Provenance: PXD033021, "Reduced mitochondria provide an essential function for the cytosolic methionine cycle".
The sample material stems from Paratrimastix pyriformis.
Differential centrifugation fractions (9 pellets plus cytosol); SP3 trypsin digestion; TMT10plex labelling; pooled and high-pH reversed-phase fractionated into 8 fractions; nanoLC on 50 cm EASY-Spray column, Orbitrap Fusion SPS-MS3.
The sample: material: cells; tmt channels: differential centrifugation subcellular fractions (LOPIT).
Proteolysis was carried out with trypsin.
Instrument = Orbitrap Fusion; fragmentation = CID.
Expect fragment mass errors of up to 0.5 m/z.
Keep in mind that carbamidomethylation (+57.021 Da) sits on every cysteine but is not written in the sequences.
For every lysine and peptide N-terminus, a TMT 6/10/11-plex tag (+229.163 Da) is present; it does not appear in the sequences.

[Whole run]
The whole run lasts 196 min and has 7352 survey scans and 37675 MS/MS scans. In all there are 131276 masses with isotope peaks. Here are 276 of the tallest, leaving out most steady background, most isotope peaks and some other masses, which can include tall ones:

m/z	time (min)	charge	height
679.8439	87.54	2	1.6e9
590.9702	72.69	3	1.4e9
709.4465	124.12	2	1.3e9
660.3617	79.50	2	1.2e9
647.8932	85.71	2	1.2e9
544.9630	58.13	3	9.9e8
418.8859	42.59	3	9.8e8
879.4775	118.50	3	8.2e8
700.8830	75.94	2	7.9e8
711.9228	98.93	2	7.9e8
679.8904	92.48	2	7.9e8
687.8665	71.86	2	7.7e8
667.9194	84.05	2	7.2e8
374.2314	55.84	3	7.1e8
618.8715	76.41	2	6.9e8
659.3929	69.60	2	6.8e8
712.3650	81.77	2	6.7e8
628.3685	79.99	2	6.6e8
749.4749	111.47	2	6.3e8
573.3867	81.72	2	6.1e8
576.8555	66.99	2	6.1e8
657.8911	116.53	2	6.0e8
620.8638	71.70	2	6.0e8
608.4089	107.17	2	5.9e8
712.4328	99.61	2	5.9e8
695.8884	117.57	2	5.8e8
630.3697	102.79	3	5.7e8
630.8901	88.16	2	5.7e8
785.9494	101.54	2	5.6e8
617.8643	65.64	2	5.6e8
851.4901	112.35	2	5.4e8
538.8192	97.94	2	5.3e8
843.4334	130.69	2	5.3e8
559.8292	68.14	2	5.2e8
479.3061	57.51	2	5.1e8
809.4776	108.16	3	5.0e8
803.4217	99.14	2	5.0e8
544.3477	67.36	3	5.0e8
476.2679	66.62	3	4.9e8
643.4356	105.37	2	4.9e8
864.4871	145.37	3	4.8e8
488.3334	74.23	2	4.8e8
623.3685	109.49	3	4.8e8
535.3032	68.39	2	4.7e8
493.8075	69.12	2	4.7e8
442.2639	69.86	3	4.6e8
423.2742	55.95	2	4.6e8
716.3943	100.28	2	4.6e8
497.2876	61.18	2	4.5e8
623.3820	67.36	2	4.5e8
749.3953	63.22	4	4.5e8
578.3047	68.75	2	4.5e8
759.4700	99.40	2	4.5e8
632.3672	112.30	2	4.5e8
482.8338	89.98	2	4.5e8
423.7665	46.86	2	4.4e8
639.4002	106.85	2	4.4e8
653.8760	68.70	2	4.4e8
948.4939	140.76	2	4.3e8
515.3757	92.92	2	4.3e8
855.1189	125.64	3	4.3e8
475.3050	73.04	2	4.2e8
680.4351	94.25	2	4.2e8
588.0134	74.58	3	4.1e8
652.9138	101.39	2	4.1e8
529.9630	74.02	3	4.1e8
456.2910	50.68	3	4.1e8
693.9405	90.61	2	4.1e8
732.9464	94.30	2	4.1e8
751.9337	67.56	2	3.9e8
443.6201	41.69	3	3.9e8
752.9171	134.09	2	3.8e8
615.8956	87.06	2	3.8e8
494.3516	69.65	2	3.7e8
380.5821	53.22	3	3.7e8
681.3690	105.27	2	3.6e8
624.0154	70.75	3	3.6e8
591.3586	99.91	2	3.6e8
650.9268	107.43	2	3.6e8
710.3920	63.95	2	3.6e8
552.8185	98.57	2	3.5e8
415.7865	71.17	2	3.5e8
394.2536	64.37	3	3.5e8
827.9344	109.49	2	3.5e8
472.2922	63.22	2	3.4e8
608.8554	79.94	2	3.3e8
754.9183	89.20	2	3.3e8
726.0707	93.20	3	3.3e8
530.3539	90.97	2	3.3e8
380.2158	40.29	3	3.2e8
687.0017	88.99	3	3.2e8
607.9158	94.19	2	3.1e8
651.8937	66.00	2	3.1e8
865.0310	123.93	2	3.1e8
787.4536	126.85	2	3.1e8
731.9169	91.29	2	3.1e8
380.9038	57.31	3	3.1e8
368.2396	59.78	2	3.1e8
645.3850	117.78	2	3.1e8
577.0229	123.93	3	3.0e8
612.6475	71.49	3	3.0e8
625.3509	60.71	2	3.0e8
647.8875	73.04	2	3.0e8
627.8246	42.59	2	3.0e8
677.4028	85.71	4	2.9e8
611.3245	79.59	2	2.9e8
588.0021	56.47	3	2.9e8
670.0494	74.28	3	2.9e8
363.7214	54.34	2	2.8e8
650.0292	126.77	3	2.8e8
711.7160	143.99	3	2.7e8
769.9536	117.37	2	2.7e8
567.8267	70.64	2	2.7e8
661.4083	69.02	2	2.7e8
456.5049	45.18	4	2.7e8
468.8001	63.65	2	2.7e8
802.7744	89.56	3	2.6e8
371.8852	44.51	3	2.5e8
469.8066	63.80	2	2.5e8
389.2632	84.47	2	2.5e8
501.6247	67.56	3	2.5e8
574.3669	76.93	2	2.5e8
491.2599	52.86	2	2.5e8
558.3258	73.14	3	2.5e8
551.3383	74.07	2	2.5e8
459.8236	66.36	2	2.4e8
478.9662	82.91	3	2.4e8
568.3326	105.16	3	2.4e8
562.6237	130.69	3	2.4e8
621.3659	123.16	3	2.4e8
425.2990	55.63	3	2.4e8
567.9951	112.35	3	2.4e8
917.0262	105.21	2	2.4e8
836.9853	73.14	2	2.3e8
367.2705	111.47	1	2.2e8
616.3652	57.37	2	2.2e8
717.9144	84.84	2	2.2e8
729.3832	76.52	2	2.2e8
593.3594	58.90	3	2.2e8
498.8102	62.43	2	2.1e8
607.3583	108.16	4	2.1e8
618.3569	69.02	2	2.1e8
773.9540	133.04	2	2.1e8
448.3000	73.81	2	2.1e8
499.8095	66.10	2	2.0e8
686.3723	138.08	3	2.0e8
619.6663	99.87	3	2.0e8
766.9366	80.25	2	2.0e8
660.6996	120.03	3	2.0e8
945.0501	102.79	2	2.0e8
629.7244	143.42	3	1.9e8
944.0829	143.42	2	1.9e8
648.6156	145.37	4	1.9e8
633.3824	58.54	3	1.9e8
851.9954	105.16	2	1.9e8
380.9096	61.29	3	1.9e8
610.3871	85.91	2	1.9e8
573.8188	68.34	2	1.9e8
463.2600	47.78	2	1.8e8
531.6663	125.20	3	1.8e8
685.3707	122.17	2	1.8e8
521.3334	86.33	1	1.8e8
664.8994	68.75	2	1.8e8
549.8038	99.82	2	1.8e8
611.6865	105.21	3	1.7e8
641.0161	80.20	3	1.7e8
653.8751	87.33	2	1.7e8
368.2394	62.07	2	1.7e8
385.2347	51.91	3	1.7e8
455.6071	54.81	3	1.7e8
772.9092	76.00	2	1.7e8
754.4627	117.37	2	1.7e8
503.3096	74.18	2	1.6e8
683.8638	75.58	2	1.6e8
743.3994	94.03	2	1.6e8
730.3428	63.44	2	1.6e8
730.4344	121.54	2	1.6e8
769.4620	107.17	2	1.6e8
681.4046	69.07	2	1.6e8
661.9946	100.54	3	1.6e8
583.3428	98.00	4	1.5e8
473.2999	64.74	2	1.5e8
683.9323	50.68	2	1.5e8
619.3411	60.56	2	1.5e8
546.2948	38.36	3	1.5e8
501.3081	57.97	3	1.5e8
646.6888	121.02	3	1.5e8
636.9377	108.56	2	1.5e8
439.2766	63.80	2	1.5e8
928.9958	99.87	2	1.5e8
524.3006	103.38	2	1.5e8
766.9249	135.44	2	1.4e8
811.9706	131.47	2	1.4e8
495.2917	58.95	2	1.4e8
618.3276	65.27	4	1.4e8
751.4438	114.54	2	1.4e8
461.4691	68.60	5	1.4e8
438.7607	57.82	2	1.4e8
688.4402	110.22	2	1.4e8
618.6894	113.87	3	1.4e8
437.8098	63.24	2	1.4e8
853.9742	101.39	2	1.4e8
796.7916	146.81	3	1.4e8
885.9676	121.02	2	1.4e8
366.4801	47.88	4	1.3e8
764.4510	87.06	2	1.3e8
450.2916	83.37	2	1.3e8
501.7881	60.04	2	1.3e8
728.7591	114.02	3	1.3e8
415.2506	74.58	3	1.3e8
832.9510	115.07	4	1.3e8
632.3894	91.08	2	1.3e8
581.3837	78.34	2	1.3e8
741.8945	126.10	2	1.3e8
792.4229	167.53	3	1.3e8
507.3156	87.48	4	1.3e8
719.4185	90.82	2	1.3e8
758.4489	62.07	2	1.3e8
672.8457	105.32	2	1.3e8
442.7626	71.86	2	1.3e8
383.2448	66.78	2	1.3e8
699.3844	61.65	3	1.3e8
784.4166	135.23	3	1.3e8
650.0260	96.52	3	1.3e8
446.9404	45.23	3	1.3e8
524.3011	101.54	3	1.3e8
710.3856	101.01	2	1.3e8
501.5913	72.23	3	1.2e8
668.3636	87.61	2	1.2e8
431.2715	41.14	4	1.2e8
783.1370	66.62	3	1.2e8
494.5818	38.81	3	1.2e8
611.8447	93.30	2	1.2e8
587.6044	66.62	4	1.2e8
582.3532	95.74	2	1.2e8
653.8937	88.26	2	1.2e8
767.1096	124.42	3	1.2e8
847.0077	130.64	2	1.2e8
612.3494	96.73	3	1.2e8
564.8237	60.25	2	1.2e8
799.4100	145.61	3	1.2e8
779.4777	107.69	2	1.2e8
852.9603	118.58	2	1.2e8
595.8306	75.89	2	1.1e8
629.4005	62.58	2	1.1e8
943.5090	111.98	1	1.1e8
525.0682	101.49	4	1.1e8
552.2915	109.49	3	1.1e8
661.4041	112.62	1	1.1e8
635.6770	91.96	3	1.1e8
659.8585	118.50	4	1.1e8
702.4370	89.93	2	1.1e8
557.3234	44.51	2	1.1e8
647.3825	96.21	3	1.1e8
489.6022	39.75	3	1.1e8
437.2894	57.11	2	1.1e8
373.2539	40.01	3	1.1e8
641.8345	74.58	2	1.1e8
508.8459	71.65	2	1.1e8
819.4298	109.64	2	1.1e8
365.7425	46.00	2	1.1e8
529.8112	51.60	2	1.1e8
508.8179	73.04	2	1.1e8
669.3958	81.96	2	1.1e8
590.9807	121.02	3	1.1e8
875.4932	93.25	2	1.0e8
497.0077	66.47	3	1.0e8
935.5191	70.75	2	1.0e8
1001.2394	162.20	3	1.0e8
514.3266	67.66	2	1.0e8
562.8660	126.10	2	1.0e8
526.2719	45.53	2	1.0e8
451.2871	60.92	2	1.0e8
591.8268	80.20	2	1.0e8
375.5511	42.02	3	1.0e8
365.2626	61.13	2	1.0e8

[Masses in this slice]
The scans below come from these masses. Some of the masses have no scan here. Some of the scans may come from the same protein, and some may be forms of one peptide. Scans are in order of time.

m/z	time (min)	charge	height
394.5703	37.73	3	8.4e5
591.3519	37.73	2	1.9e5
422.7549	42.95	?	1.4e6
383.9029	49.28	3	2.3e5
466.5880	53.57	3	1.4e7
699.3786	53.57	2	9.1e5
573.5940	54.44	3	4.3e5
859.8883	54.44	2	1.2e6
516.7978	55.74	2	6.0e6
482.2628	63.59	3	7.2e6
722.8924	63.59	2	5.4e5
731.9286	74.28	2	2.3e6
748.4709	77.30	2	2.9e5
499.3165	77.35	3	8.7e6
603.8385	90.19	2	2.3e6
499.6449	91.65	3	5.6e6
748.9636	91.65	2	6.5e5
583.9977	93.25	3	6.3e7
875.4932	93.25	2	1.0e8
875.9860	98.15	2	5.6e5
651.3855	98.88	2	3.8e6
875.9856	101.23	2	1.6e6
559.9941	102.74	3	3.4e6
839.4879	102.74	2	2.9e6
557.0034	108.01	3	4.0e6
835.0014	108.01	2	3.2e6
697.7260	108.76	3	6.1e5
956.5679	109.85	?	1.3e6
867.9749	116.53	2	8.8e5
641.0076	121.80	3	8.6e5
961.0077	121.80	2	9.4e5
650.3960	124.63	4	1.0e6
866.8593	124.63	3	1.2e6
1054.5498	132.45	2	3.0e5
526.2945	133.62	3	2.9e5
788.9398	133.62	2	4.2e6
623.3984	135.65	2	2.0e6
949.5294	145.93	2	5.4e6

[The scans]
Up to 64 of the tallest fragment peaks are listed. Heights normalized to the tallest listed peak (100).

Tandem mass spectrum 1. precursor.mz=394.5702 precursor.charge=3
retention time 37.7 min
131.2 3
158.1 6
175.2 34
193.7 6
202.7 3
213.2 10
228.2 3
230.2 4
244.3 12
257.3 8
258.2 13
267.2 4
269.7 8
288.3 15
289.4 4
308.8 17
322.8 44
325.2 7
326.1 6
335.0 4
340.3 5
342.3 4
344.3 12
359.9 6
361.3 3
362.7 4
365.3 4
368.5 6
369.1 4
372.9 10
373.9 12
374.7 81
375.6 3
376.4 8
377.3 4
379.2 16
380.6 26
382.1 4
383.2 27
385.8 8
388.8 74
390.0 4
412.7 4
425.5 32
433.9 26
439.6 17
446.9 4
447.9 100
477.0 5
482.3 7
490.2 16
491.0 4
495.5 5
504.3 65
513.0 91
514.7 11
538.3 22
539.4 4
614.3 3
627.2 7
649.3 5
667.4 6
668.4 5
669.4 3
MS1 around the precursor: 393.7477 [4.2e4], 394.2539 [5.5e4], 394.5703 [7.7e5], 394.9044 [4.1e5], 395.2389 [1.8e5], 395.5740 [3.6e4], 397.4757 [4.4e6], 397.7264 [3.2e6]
What each peak is: 175.2 = y1+; 288.3 = y2+; 425.5 = y3+; 213.2 = y3++; 538.3 = y4+; 667.4 = y5+; 258.2 = b2++; 322.8 = b3++; 379.2 = b4++; 447.9 = b5++; 504.3 = b6++; 388.8 = p-H2O+++; 539.4 = y4+ isotope
Top hit: REELHLR 99%

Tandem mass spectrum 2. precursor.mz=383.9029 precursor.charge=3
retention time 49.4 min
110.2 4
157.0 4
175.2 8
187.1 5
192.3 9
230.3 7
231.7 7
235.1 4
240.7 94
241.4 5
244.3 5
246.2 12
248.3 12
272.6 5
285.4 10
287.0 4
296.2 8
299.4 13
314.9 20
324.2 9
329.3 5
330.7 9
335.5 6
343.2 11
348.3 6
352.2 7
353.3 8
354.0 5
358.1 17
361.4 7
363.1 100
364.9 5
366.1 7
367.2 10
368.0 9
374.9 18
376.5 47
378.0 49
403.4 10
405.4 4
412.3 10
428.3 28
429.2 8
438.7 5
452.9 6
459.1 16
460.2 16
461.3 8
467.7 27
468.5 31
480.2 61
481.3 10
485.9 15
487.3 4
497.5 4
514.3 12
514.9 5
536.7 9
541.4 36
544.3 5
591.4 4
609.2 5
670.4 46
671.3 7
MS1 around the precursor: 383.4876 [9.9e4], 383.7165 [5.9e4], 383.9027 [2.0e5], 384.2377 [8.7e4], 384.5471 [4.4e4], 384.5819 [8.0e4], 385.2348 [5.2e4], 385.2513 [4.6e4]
What each peak is: 175.2 = y1+; 246.2 = y2+; 192.3 = y3++; 480.2 = y4+; 240.7 = y4++; 329.3 = b1+; 428.3 = b2+; 541.4 = b3+; 670.4 = b4+; 452.9 = b6++; 378.0 = p-H2O+++; 429.2 = b2+ isotope; 481.3 = y4+ isotope; 671.3 = b4+ isotope
Top hit: VVIEPHAR 99%

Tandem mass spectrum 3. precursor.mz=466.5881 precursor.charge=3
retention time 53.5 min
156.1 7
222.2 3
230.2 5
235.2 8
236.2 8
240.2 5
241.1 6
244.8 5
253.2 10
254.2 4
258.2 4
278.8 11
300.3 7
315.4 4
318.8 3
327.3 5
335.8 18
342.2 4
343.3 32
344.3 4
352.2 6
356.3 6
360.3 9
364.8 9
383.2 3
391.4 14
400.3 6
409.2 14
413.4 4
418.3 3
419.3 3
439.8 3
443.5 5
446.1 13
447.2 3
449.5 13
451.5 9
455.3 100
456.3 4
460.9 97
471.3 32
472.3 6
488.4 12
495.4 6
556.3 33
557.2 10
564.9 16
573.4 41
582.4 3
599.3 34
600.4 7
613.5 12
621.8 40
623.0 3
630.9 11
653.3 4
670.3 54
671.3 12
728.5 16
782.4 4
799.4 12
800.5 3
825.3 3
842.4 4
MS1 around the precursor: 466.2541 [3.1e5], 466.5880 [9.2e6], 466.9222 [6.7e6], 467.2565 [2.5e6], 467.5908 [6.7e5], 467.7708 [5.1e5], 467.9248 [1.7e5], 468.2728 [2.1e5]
What each peak is: 156.1 = y1+; 253.2 = y2+; 409.2 = y3+; 556.3 = y4+; 278.8 = y4++; 670.3 = y5+; 335.8 = y5++; 799.4 = y6+; 400.3 = y6++; 343.3 = b1+; 471.3 = b2+; 599.3 = b3+; 728.5 = b4+; 364.8 = b4++; 842.4 = b5+; 495.4 = b6++; 573.4 = b7++; 621.8 = b8++; 235.2 = y2-H2O+; 653.3 = y5-NH3+; 782.4 = y6-NH3+; 391.4 = y6-H2O++; 460.9 = p-H2O+++; 472.3 = b2+ isotope; 557.2 = y4+ isotope; 600.4 = b3+ isotope; 671.3 = y5+ isotope; 800.5 = y6+ isotope
Top hit: LQQENFRPH 99%

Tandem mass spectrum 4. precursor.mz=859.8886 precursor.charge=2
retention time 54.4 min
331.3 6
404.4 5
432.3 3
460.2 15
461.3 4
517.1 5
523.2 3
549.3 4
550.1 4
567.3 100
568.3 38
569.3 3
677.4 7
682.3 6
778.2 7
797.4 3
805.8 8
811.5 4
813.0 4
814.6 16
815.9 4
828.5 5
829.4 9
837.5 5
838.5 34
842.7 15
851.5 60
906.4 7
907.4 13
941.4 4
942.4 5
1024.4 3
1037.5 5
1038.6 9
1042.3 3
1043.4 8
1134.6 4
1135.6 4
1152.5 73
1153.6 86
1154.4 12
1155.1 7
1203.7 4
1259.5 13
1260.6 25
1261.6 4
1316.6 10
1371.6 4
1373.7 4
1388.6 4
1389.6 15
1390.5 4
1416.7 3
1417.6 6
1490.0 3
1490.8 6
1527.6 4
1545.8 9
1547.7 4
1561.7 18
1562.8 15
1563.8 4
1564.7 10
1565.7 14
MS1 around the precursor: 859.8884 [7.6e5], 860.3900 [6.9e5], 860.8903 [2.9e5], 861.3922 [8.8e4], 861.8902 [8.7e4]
What each peak is: 404.4 = y3+; 567.3 = y4+; 682.3 = y5+; 941.4 = y7+; 1259.5 = y10+; 331.3 = b1+; 460.2 = b2+; 677.4 = b4+; 906.4 = b6+; 1037.5 = b7+; 1152.5 = b8+; 1416.7 = b10+; 549.3 = y4-H2O+; 1024.4 = y8-H2O+; 1371.6 = y11-NH3+; 1134.6 = b8-H2O+; 1527.6 = b11-NH3+; 432.3 = a2+; 461.3 = b2+ isotope; 568.3 = y4+ isotope
Top hit: TEGCTQMDYTQR 99%

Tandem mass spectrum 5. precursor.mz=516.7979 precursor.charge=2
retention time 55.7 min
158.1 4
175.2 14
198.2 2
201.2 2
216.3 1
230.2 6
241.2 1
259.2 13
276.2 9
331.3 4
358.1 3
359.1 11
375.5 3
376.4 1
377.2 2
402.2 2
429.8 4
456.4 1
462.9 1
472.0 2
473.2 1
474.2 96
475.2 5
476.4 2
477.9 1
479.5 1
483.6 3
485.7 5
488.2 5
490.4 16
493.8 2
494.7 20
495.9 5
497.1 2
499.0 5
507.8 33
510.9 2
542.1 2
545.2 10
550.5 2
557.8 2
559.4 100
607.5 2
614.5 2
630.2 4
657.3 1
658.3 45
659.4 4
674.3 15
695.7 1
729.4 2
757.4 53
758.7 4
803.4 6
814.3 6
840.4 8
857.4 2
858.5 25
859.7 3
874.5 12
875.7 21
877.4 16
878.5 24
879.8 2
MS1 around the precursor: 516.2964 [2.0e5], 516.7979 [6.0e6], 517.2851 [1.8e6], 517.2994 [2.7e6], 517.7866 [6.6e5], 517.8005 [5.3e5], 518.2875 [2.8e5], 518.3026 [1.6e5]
What each peak is: 175.2 = y1+; 276.2 = y2+; 488.2 = y4+; 559.4 = y5+; 674.3 = y6+; 359.1 = b1+; 474.2 = b2+; 545.2 = b3+; 658.3 = b4+; 757.4 = b5+; 858.5 = b6+; 158.1 = y1-NH3+; 358.1 = y3-NH3+; 840.4 = b6-H2O+; 331.3 = a1+; 729.4 = a5+; 507.8 = p-H2O++; 475.2 = b2+ isotope; 659.4 = b4+ isotope; 859.7 = b6+ isotope
Top hit: EDALVTR 99%

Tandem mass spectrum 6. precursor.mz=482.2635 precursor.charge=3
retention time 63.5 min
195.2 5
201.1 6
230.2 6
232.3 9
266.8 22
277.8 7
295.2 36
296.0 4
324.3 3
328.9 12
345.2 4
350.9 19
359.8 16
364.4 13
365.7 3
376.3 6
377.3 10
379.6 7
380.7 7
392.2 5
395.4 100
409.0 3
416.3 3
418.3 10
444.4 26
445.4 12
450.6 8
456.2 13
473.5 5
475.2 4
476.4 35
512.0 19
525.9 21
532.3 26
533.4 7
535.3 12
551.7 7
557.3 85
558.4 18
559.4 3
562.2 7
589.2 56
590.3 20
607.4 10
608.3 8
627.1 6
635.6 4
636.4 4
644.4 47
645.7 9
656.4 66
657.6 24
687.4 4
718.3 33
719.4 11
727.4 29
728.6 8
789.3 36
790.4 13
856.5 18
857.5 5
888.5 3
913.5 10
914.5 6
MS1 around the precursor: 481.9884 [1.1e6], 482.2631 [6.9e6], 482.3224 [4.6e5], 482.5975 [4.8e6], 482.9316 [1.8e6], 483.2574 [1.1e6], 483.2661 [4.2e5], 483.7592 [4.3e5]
What each peak is: 232.3 = y2+; 532.3 = y4+; 266.8 = y4++; 589.2 = y5+; 295.2 = y5++; 718.3 = y6+; 359.8 = y6++; 789.3 = y7+; 395.4 = y7++; 888.5 = y8+; 345.2 = b1+; 557.3 = b3+; 656.4 = b4+; 727.4 = b5+; 364.4 = b5++; 856.5 = b6+; 913.5 = b7+; 525.9 = b8++; 607.4 = b9++; 377.3 = y3-H2O+; 416.3 = a2+; 476.4 = p-H2O+++; 533.4 = y4+ isotope; 558.4 = b3+ isotope; 590.3 = y5+ isotope; 719.4 = y6+ isotope; 728.6 = b5+ isotope; 790.4 = y7+ isotope; 857.5 = b6+ isotope; 914.5 = b7+ isotope
Top hit: DVLVAEGHYGR 99%

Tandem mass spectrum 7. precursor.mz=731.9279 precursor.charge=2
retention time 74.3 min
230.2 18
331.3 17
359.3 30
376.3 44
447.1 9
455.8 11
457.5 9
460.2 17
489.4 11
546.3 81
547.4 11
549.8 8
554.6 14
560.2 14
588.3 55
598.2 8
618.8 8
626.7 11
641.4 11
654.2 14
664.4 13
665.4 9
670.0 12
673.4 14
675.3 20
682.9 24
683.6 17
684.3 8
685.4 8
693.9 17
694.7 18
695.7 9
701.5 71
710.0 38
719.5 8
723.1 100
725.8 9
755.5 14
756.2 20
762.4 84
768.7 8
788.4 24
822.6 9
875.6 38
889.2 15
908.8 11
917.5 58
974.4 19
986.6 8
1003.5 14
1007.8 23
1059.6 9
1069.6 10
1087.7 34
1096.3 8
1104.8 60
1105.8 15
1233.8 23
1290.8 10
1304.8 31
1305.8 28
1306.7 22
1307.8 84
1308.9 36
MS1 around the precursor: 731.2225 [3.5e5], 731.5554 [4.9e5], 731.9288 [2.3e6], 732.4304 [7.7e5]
What each peak is: 376.3 = y1+; 489.4 = y2+; 546.3 = y3+; 675.3 = y4+; 762.4 = y5+; 875.6 = y6+; 1003.5 = y7+; 1104.8 = y8+; 359.3 = b1+; 460.2 = b2+; 588.3 = b3+; 701.5 = b4+; 788.4 = b5+; 917.5 = b6+; 974.4 = b7+; 1087.7 = b8+; 986.6 = y7-NH3+; 1069.6 = b8-H2O+; 331.3 = a1+; 560.2 = a3+; 723.1 = p-H2O++; 547.4 = y3+ isotope; 1105.8 = y8+ isotope
Top hit: ETQISEGLK 99%

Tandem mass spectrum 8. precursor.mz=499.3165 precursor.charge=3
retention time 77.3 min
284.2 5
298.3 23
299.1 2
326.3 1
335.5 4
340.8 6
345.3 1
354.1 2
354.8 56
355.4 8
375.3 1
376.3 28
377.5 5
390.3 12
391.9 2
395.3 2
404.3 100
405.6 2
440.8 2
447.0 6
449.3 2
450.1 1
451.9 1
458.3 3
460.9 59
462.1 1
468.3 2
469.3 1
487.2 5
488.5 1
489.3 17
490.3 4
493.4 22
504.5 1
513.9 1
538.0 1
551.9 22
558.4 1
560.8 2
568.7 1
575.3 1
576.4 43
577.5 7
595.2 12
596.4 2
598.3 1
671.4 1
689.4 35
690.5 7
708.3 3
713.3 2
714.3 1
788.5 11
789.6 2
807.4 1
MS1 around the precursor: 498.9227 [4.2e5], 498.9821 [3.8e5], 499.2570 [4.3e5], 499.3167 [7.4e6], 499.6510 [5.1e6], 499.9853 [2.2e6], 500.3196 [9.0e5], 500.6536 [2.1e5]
What each peak is: 376.3 = y1+; 489.3 = y2+; 576.4 = y3+; 689.4 = y4+; 788.5 = y5+; 458.3 = b3+; 595.2 = b4+; 298.3 = b4++; 708.3 = b5+; 354.8 = b5++; 404.3 = b6++; 460.9 = b7++; 560.8 = b9++; 551.9 = b9-H2O++; 493.4 = p-H2O+++; 490.3 = y2+ isotope; 577.5 = y3+ isotope; 596.4 = b4+ isotope; 690.5 = y4+ isotope; 789.6 = y5+ isotope
Top hit: NGGHLVLSIK 99%

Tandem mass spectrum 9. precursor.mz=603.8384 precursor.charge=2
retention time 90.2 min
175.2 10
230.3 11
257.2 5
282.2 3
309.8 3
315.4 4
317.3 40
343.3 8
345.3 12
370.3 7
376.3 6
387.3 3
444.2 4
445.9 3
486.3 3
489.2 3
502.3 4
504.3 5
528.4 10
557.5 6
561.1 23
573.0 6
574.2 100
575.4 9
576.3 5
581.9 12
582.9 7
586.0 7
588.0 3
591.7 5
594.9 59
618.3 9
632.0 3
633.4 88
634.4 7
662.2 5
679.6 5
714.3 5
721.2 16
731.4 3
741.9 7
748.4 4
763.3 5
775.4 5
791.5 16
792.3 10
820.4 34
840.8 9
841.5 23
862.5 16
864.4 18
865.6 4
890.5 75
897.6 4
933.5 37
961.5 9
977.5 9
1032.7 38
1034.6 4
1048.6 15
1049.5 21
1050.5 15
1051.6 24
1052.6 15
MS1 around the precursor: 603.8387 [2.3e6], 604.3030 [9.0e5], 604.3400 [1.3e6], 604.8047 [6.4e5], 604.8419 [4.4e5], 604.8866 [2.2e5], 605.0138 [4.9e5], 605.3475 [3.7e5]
What each peak is: 175.2 = y1+; 387.3 = y3+; 486.3 = y4+; 633.4 = y5+; 748.4 = y6+; 862.5 = y7+; 345.3 = b1+; 574.2 = b3+; 721.2 = b4+; 820.4 = b5+; 933.5 = b6+; 1032.7 = b7+; 257.2 = y2-NH3+; 370.3 = y3-NH3+; 731.4 = y6-NH3+; 557.5 = b3-NH3+; 317.3 = a1+ or y5++; 594.9 = p-H2O++; 575.4 = b3+ isotope; 634.4 = y5+ isotope
Top hit: DNDFVLVR 98%

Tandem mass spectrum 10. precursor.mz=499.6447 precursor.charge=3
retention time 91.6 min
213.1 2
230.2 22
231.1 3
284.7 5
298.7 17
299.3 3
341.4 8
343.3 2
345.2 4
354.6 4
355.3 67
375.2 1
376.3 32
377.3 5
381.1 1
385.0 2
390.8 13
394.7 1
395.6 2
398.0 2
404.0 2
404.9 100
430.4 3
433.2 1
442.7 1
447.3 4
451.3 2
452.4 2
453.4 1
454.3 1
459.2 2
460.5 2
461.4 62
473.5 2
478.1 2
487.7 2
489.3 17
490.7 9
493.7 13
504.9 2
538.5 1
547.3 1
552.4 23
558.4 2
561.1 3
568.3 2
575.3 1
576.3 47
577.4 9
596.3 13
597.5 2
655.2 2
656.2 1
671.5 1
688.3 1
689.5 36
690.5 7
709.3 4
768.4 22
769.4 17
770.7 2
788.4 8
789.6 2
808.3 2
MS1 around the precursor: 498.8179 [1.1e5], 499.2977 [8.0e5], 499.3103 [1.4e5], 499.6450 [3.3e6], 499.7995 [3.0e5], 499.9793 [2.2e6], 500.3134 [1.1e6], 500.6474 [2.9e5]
Against scan 8, the neutral mass is about 0.98 Da heavier. Recurring here: scan 8's b4++, b7++, y1+, y2+, y3+, y4+ and y5+.
What each peak is: 376.3 = y1+; 489.3 = y2+; 576.3 = y3+; 689.5 = y4+; 788.4 = y5+; 459.2 = b3+; 230.2 = b3++; 596.3 = b4+; 298.7 = b4++; 709.3 = b5+; 355.3 = b5++; 404.9 = b6++; 461.4 = b7++; 504.9 = b8++; 552.4 = b9-H2O++; 493.7 = p-H2O+++; 377.3 = y1+ isotope; 577.4 = y3+ isotope; 597.5 = b4+ isotope; 690.5 = y4+ isotope; 789.6 = y5+ isotope
Top hit: N(+0.98)GGHLVLSIK 85%; something unlisted 15%

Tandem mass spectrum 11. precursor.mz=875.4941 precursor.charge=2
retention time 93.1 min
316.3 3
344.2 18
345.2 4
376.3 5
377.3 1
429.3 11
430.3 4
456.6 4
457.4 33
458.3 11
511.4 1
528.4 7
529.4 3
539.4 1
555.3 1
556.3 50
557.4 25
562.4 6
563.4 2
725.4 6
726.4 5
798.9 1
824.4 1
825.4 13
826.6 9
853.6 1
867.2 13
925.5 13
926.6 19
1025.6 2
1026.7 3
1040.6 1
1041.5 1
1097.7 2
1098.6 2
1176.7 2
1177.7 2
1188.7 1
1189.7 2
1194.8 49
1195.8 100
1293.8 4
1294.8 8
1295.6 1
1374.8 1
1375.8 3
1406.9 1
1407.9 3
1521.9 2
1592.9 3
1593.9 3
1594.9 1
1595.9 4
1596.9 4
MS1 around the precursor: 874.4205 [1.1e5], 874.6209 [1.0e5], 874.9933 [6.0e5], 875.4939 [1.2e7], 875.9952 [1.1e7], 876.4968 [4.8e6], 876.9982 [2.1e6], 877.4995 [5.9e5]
What each peak is: 376.3 = y1+; 562.4 = y3+; 725.4 = y4+; 925.5 = y6+; 1194.8 = y9+; 1293.8 = y10+; 344.2 = b1+; 457.4 = b2+; 556.3 = b3+; 825.4 = b6+; 926.6 = b7+; 1188.7 = b9+; 1374.8 = b11+; 1177.7 = y9-NH3+; 539.4 = b3-NH3+; 316.3 = a1+; 429.3 = a2+; 528.4 = a3+; 377.3 = y1+ isotope; 458.3 = b2+ isotope; 563.4 = y3+ isotope; 826.6 = b6+ isotope
Top hit: NLVPGDTVYGEK 99%

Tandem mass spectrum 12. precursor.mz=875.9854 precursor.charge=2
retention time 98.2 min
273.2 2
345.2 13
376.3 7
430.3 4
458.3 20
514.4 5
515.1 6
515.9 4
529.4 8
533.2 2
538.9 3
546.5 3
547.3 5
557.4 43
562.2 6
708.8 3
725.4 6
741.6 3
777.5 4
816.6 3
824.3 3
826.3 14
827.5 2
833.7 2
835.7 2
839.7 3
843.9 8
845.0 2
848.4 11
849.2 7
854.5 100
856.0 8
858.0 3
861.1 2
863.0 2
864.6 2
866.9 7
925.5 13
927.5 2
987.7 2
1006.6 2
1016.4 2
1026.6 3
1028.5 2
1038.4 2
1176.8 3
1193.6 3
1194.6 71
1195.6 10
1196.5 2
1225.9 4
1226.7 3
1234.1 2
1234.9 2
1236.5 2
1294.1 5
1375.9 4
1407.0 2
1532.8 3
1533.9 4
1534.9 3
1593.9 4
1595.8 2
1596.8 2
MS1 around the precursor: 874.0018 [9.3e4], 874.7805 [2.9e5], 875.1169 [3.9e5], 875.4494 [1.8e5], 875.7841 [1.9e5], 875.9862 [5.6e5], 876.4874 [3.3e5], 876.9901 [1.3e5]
Compared with scan 11, the neutral mass is about 0.98 Da heavier. The peaks in common include scan 11's y1+, y3+, y4+, y6+ and y9+.
What each peak is: 376.3 = y1+; 562.2 = y3+; 725.4 = y4+; 925.5 = y6+; 1194.6 = y9+; 345.2 = b1+; 458.3 = b2+; 557.4 = b3+; 826.3 = b6+; 927.5 = b7+; 1026.6 = b8+; 1375.9 = b11+; 430.3 = a2+; 529.4 = a3+; 1195.6 = y9+ isotope
Top hit: N(+0.98)LVPGDTVYGEK 99%

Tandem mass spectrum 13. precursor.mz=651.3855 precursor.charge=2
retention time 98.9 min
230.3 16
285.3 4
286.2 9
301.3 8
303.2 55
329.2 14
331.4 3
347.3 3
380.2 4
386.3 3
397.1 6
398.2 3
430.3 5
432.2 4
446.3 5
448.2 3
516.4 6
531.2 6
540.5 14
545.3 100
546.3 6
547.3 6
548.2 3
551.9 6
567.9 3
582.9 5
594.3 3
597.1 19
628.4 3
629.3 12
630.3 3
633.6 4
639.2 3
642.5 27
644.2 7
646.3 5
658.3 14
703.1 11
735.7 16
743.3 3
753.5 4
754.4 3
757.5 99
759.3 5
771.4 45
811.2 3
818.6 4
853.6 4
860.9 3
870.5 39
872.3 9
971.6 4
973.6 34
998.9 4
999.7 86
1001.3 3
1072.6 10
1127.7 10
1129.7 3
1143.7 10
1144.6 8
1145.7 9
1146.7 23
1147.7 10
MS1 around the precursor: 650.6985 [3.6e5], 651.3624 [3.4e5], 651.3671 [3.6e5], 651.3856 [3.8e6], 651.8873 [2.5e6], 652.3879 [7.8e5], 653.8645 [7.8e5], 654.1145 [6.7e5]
What each peak is: 303.2 = y2+; 432.2 = y3+; 531.2 = y4+; 644.2 = y5+; 757.5 = y6+; 872.3 = y7+; 973.6 = y8+; 329.2 = b1+; 430.3 = b2+; 545.3 = b3+; 658.3 = b4+; 771.4 = b5+; 870.5 = b6+; 999.7 = b7+; 1127.7 = b8+; 285.3 = y2-H2O+; 286.2 = y2-NH3+; 753.5 = b5-H2O+; 301.3 = a1+; 971.6 = a7+; 642.5 = p-H2O++; 546.3 = b3+ isotope
Top hit: VTDLLVEQR 99%

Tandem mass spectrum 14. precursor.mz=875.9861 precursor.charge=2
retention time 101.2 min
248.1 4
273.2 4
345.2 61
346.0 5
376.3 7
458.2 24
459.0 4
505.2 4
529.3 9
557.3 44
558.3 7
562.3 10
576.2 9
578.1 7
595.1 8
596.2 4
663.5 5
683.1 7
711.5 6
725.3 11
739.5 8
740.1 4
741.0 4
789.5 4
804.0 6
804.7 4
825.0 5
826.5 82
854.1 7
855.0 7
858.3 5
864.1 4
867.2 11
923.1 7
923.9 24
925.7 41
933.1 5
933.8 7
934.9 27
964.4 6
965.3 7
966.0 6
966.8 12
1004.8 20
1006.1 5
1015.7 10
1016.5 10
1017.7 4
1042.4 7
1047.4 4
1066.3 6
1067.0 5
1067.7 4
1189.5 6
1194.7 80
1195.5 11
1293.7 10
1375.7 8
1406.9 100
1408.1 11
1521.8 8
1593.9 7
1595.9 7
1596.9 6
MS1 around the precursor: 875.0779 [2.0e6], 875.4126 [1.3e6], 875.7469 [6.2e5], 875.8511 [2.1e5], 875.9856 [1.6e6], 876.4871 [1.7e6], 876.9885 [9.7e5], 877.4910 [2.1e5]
Same precursor as scan 12, but 3 min later. The peaks in common include scan 12's b3+, b6+, b11+, y1+, y3+, y4+, y6+ and y9+.
What each peak is: 376.3 = y1+; 505.2 = y2+; 562.3 = y3+; 725.3 = y4+; 925.7 = y6+; 1194.7 = y9+; 1293.7 = y10+; 1406.9 = y11+; 345.2 = b1+; 458.2 = b2+; 557.3 = b3+; 711.5 = b5+; 826.5 = b6+; 1189.5 = b9+; 1375.7 = b11+; 529.3 = a3+; 867.2 = p-H2O++; 459.0 = b2+ isotope; 558.3 = b3+ isotope; 1195.5 = y9+ isotope
Top hit: N(+0.98)LVPGDTVYGEK 99%

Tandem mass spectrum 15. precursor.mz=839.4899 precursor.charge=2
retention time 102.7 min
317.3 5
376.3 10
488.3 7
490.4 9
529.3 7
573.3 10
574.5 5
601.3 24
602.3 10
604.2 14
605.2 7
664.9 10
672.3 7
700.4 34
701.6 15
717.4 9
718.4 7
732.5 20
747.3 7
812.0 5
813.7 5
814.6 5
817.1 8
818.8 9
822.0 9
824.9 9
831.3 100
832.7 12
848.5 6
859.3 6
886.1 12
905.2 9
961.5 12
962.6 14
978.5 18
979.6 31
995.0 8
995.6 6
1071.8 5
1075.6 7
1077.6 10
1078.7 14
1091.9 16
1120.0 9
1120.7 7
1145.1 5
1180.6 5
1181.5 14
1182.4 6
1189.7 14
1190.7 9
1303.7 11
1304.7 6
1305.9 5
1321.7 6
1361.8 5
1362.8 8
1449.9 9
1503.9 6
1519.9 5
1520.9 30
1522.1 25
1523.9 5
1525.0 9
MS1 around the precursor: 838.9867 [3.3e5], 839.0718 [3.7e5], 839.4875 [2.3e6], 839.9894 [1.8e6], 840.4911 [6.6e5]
What each peak is: 376.3 = y1+; 490.4 = y2+; 604.2 = y3+; 717.4 = y4+; 978.5 = y6+; 1077.6 = y7+; 1190.7 = y8+; 1361.8 = y11+; 317.3 = b1+; 488.3 = b4+; 601.3 = b5+; 700.4 = b6+; 961.5 = b8+; 573.3 = a5+; 602.3 = b5+ isotope; 605.2 = y3+ isotope
Top hit: SGGGLVFNLNNK 99%

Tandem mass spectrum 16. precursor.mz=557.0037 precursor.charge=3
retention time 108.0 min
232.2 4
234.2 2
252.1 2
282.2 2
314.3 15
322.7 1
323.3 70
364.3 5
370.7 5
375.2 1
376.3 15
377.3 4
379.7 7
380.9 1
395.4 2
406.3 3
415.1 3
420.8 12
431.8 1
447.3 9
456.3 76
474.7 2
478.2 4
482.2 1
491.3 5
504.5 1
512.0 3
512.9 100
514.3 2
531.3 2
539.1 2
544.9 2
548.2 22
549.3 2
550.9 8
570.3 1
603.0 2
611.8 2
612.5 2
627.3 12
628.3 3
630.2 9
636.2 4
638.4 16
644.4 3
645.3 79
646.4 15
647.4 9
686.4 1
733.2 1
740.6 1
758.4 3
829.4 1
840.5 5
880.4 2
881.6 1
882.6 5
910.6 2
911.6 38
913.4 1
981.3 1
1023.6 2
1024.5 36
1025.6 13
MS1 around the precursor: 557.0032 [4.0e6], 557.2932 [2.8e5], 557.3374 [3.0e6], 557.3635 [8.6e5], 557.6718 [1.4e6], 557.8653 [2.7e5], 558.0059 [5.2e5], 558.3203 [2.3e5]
What each peak is: 376.3 = y1+; 447.3 = y2+; 548.2 = y3+; 645.3 = y4+; 323.3 = y4++; 758.4 = y5+; 379.7 = y5++; 415.1 = y6++; 630.2 = b4+; 840.5 = b6+; 420.8 = b6++; 911.6 = b7+; 456.3 = b7++; 1024.5 = b8+; 512.9 = b8++; 406.3 = y6-H2O++; 638.4 = b11-H2O++; 627.3 = y10++ or y4-H2O+; 377.3 = y1+ isotope; 549.3 = y3+ isotope; 646.4 = y4+ isotope; 1025.6 = b8+ isotope
Top hit: GEDVPIALPTAK 99%

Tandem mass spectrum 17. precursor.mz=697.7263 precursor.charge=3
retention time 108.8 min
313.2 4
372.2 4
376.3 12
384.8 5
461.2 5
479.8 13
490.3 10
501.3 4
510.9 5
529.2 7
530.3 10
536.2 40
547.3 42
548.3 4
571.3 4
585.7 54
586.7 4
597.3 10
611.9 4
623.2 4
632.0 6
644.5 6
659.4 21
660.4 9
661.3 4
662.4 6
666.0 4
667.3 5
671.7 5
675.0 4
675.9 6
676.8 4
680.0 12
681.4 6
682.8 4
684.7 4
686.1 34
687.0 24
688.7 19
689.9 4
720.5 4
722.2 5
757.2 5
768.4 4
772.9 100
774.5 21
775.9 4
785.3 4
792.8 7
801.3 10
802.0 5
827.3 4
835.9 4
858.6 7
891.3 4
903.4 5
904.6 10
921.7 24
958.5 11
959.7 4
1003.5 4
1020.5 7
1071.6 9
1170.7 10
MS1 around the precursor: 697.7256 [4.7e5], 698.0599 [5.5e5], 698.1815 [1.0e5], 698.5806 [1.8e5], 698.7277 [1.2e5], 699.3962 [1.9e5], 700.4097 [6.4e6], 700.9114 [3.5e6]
What each peak is: 376.3 = y1+; 490.3 = y2+; 547.3 = y3+; 660.4 = y4+; 774.5 = y5+; 921.7 = y6+; 372.2 = b2+; 571.3 = b4+; 958.5 = b9+; 479.8 = b9++; 1071.6 = b10+; 536.2 = b10++; 1170.7 = b11+; 585.7 = b11++; 659.4 = b12++; 772.9 = b14++; 801.3 = b15++; 858.6 = b16++; 530.3 = y3-NH3+; 904.6 = y6-NH3+; 1003.5 = y7-NH3+; 548.3 = y3+ isotope; 661.3 = y4+ isotope
Top hit: AAAQESGGGLVFNLGNK 99%

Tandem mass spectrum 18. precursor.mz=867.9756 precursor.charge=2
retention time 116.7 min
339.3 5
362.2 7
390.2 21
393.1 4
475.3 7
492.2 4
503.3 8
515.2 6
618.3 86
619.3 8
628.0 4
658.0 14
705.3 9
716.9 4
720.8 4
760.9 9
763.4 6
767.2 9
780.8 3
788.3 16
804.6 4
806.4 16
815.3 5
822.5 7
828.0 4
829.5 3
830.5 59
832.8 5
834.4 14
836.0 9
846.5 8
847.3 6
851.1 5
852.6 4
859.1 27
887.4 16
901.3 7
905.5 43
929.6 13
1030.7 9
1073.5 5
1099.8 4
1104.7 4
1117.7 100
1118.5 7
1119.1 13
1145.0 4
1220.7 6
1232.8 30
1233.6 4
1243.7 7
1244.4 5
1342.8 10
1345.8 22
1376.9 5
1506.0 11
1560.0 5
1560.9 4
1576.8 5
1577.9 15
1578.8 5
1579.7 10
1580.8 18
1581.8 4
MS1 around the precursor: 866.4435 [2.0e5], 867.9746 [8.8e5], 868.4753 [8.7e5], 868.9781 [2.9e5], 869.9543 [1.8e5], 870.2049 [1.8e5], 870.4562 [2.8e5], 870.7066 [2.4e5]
What each peak is: 393.1 = y3+; 492.2 = y4+; 830.5 = y8+; 929.6 = y9+; 1030.7 = y10+; 1117.7 = y11+; 1232.8 = y12+; 1345.8 = y13+; 390.2 = b1+; 503.3 = b2+; 618.3 = b3+; 705.3 = b4+; 806.4 = b5+; 905.5 = b6+; 1073.5 = b8+; 1243.7 = b10+; 1342.8 = b11+; 788.3 = b5-H2O+; 887.4 = b6-H2O+; 362.2 = a1+; 859.1 = p-H2O++; 619.3 = b3+ isotope; 1233.6 = y12+ isotope
Top hit: CIDSTVPAAVVFAR 99%

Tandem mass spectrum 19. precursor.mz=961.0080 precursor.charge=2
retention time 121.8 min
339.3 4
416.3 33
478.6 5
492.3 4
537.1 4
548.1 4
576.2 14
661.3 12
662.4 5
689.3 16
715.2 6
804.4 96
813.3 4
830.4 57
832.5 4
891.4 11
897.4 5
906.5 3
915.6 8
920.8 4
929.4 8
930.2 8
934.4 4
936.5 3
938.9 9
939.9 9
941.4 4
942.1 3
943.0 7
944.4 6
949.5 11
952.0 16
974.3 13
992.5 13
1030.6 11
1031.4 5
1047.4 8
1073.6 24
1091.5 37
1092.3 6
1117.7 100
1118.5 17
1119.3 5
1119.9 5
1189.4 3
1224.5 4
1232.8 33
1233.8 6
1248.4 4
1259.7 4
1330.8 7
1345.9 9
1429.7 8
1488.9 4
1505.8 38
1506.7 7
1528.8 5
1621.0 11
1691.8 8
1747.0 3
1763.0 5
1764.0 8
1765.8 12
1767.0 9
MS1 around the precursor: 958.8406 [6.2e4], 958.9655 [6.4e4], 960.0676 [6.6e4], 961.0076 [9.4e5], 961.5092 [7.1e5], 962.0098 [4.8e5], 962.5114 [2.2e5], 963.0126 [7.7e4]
Compared with scan 18, the neutral mass is about 186.06 Da heavier. Shared peaks include scan 18's y4+, y8+, y9+, y10+, y11+, y12+ and y13+. Moved by the same mass: that scan's b1+ to 576.2 (b3+ here), b2+ to 689.3 (b4+ here), b3+ to 804.4 (b5+ here), b4+ to 891.4 (b6+ here), b5+ to 992.5 (b7+ here).
What each peak is: 492.3 = y4+; 830.4 = y8+; 929.4 = y9+; 1030.6 = y10+; 1117.7 = y11+; 1232.8 = y12+; 1345.9 = y13+; 1505.8 = y14+; 1621.0 = y15+; 416.3 = b2+; 576.2 = b3+; 689.3 = b4+; 804.4 = b5+; 891.4 = b6+; 992.5 = b7+; 1091.5 = b8+; 1259.7 = b10+; 1330.8 = b11+; 1429.7 = b12+; 1528.8 = b13+; 1747.0 = b15+; 974.3 = b7-H2O+; 1073.6 = b8-H2O+; 548.1 = a3+; 661.3 = a4+; 952.0 = p-H2O++; 1031.4 = y10+ isotope; 1233.8 = y12+ isotope; 1506.7 = y14+ isotope
Top hit: AN(+0.98)CIDSTVPAAVVFAR 99%

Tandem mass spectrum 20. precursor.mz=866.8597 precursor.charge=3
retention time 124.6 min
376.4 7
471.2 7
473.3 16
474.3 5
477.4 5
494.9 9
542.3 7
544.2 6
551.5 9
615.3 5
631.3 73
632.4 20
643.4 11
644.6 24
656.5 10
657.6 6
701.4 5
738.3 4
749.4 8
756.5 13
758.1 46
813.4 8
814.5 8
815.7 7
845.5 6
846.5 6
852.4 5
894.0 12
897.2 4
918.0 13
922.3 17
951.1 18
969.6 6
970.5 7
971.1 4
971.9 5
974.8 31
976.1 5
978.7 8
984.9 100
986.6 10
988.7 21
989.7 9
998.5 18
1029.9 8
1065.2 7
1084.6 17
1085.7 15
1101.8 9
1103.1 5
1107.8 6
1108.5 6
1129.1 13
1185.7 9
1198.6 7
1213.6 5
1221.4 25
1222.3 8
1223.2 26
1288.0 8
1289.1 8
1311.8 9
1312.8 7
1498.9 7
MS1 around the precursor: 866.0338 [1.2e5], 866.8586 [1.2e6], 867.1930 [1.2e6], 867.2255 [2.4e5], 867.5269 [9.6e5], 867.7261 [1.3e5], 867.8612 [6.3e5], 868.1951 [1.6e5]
What each peak is: 376.4 = y1+; 477.4 = y2+; 631.3 = y4+; 988.7 = y5+; 494.9 = y5++; 1101.8 = y6+; 551.5 = y6++; 644.6 = y7++; 758.1 = y9++; 815.7 = y10++; 894.0 = y12++; 922.3 = y13++; 978.7 = y14++; 1129.1 = y18++; 471.2 = b3+; 542.3 = b4+; 643.4 = b5+; 756.5 = b6+; 813.4 = b7+; 969.6 = b9+; 1084.6 = b10+; 1198.6 = b11+; 1311.8 = b12+; 656.5 = b12++; 984.9 = b15++; 852.4 = b8-H2O+; 1103.1 = b18-H2O++; 632.4 = y4+ isotope; 989.7 = y5+ isotope; 1085.7 = b10+ isotope; 1312.8 = b12+ isotope
Top hit: LGAATLGGVDNIWIKPGTK 99%

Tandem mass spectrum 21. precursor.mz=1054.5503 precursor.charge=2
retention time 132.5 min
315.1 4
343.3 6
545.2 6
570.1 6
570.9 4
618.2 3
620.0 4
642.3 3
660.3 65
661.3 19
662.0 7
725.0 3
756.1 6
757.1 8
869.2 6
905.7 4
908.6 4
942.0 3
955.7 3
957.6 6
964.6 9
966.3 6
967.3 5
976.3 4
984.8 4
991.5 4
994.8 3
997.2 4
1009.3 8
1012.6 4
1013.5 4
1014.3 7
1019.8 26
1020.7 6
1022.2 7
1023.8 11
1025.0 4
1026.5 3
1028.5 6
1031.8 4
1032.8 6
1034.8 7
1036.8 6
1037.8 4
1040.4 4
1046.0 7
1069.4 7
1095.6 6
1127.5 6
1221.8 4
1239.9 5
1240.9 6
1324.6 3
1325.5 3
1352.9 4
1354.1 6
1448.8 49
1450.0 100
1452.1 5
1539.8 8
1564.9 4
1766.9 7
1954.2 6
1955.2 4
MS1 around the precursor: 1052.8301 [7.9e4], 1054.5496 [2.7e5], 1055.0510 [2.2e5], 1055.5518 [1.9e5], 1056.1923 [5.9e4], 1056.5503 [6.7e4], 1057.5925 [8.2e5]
What each peak is: no ion series assigned
Top hit: unidentified

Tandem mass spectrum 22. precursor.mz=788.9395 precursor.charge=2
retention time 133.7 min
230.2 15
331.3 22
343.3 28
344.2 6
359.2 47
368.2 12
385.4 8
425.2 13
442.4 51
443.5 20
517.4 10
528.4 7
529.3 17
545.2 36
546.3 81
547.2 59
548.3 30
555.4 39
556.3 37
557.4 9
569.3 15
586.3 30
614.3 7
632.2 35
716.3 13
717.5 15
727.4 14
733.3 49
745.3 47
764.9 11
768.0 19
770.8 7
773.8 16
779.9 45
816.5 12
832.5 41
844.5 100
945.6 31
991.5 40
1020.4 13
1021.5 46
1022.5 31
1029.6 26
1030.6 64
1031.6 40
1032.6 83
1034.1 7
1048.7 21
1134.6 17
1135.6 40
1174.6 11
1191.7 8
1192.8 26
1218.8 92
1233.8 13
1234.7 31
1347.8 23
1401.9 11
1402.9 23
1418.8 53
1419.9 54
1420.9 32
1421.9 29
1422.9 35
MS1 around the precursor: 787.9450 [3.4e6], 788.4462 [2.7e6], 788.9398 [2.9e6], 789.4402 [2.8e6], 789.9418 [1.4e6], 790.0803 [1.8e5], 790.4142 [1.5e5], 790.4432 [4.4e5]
What each peak is: 385.4 = y3+; 442.4 = y4+; 529.3 = y5+; 586.3 = y6+; 733.3 = y7+; 832.5 = y8+; 945.6 = y9+; 1032.6 = y10+; 1218.8 = y11+; 359.2 = b1+; 545.2 = b2+; 632.2 = b3+; 745.3 = b4+; 844.5 = b5+; 991.5 = b6+; 1048.7 = b7+; 1135.6 = b8+; 1192.8 = b9+; 1402.9 = b11+; 368.2 = y3-NH3+; 425.2 = y4-NH3+; 569.3 = y6-NH3+; 716.3 = y7-NH3+; 528.4 = b2-NH3+; 614.3 = b3-H2O+; 727.4 = b4-H2O+; 1030.6 = b7-H2O+; 1174.6 = b9-H2O+; 331.3 = a1+; 517.4 = a2+; 717.5 = a4+; 816.5 = a5+; 779.9 = p-H2O++; 443.5 = y4+ isotope; 1031.6 = b7-H2O+ isotope
Top hit: EWSLVFGSGPLR 99%

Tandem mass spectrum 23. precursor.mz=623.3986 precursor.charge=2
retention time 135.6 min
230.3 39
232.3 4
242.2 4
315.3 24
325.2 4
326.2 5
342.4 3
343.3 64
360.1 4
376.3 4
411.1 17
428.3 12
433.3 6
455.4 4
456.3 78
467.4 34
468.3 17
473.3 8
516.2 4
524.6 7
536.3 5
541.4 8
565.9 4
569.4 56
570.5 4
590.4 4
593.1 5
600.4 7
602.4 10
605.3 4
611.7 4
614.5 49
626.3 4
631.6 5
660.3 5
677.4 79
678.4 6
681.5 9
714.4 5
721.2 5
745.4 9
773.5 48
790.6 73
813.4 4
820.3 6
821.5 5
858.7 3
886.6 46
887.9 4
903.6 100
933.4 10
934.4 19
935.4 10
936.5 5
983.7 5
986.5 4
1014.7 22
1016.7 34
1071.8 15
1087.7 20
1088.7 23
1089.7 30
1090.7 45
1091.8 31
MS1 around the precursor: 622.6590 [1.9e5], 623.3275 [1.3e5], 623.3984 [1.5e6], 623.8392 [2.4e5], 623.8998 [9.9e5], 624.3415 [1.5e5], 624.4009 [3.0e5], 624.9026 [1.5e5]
What each peak is: 360.1 = y3+; 473.3 = y4+; 677.4 = y6+; 790.6 = y7+; 903.6 = y8+; 343.3 = b1+; 456.3 = b2+; 569.4 = b3+; 773.5 = b5+; 886.6 = b6+; 1014.7 = b7+; 1071.8 = b8+; 602.4 = y5-H2O+; 315.3 = a1+; 428.3 = a2+; 541.4 = a3+; 858.7 = a6+; 614.5 = p-H2O++; 570.5 = b3+ isotope; 678.4 = y6+ isotope
Top hit: LLIGFLQGR 99%

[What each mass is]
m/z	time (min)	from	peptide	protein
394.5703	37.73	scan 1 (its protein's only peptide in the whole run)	REELHLR	AN1-type domain-containing protein (A0ABQ8UVV5) (rests on one peptide)
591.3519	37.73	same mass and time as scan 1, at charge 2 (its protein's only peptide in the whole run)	REELHLR	AN1-type domain-containing protein (A0ABQ8UVV5) (rests on one peptide)
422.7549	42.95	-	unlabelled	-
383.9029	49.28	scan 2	VVIEPHAR	rRNA 2'-O-methyltransferase fibrillarin (A0ABQ8UQ75)
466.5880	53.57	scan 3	LQQENFRPH	rRNA 2'-O-methyltransferase fibrillarin (A0ABQ8UQ75)
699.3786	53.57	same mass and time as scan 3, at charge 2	LQQENFRPH	rRNA 2'-O-methyltransferase fibrillarin (A0ABQ8UQ75)
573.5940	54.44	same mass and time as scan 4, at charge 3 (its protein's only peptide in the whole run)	TEGCTQMDYTQR	Major royal jelly protein (A0ABQ8UJ78) (rests on one peptide)
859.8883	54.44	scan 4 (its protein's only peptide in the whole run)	TEGCTQMDYTQR	Major royal jelly protein (A0ABQ8UJ78) (rests on one peptide)
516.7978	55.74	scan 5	EDALVTR	rRNA 2'-O-methyltransferase fibrillarin (A0ABQ8UQ75)
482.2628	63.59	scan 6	DVLVAEGHYGR	GPI anchored protein (A0ABQ8UQH4)
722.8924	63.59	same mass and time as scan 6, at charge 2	DVLVAEGHYGR	GPI anchored protein (A0ABQ8UQH4)
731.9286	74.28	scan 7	ETQISEGLK	Vacuolar sorting protein 39/Transforming growth factor beta receptor-associated domain-containing protein (A0ABQ8UZT7)
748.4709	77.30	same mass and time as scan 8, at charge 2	NGGHLVLSIK	rRNA 2'-O-methyltransferase fibrillarin (A0ABQ8UQ75)
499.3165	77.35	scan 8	NGGHLVLSIK	rRNA 2'-O-methyltransferase fibrillarin (A0ABQ8UQ75)
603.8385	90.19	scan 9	DNDFVLVR	Vacuolar sorting protein 39/Transforming growth factor beta receptor-associated domain-containing protein (A0ABQ8UZT7)
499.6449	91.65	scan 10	N(+0.98)GGHLVLSIK	rRNA 2'-O-methyltransferase fibrillarin (A0ABQ8UQ75)
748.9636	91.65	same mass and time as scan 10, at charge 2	N(+0.98)GGHLVLSIK	rRNA 2'-O-methyltransferase fibrillarin (A0ABQ8UQ75)
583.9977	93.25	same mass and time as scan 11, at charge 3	NLVPGDTVYGEK	rRNA 2'-O-methyltransferase fibrillarin (A0ABQ8UQ75)
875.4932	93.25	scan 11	NLVPGDTVYGEK	rRNA 2'-O-methyltransferase fibrillarin (A0ABQ8UQ75)
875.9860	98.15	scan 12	N(+0.98)LVPGDTVYGEK	rRNA 2'-O-methyltransferase fibrillarin (A0ABQ8UQ75)
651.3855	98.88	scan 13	VTDLLVEQR	Vacuolar sorting protein 39/Transforming growth factor beta receptor-associated domain-containing protein (A0ABQ8UZT7)
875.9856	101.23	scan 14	N(+0.98)LVPGDTVYGEK	rRNA 2'-O-methyltransferase fibrillarin (A0ABQ8UQ75)
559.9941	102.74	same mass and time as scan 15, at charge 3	SGGGLVFNLNNK	Pregnancy-associated plasma protein A (A0ABQ8UCF1)
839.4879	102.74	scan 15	SGGGLVFNLNNK	Pregnancy-associated plasma protein A (A0ABQ8UCF1)
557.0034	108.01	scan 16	GEDVPIALPTAK	GPI anchored protein (A0ABQ8UQH4)
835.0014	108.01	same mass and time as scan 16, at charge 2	GEDVPIALPTAK	GPI anchored protein (A0ABQ8UQH4)
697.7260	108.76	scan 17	AAAQESGGGLVFNLGNK	a variant or close relative of Pregnancy-associated plasma protein A (A0ABQ8UCF1)
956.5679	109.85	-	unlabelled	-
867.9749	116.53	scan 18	CIDSTVPAAVVFAR	rRNA 2'-O-methyltransferase fibrillarin (A0ABQ8UQ75)
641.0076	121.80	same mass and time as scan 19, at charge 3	AN(+0.98)CIDSTVPAAVVFAR	rRNA 2'-O-methyltransferase fibrillarin (A0ABQ8UQ75)
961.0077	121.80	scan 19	AN(+0.98)CIDSTVPAAVVFAR	rRNA 2'-O-methyltransferase fibrillarin (A0ABQ8UQ75)
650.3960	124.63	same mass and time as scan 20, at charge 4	LGAATLGGVDNIWIKPGTK	rRNA 2'-O-methyltransferase fibrillarin (A0ABQ8UQ75)
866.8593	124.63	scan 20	LGAATLGGVDNIWIKPGTK	rRNA 2'-O-methyltransferase fibrillarin (A0ABQ8UQ75)
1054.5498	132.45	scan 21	unlabelled	-
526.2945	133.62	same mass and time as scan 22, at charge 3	EWSLVFGSGPLR	GPI anchored protein (A0ABQ8UQH4)
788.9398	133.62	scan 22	EWSLVFGSGPLR	GPI anchored protein (A0ABQ8UQH4)
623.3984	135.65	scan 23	LLIGFLQGR	Vacuolar sorting protein 39/Transforming growth factor beta receptor-associated domain-containing protein (A0ABQ8UZT7)
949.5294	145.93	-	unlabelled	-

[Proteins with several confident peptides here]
- Scans 2, 3, 5, 8, 10, 11, 12, 14, 18, 19 and 20: 8 peptides of rRNA 2'-O-methyltransferase fibrillarin (PAPYR_3237, A0ABQ8UQ75). These scans cover residues 72-79, 90-108, 134-152, 246-271 and 276-284 of its 317 residues.
- Scans 6, 16 and 22: 3 peptides of GPI anchored protein (PAPYR_1979, A0ABQ8UQH4). These scans cover residues 510-520 and 528-551 of its 2619 residues.
- Scans 7, 9, 13 and 23: 4 peptides of Vacuolar sorting protein 39/Transforming growth factor beta receptor-associated domain-containing protein (PAPYR_924, A0ABQ8UZT7). These scans cover residues 353-369, 629-637 and 830-838 of its 1040 residues.
- Scans 15 and 17: 2 peptides of Pregnancy-associated plasma protein A (PAPYR_7678, A0ABQ8UCF1) or of its close relatives.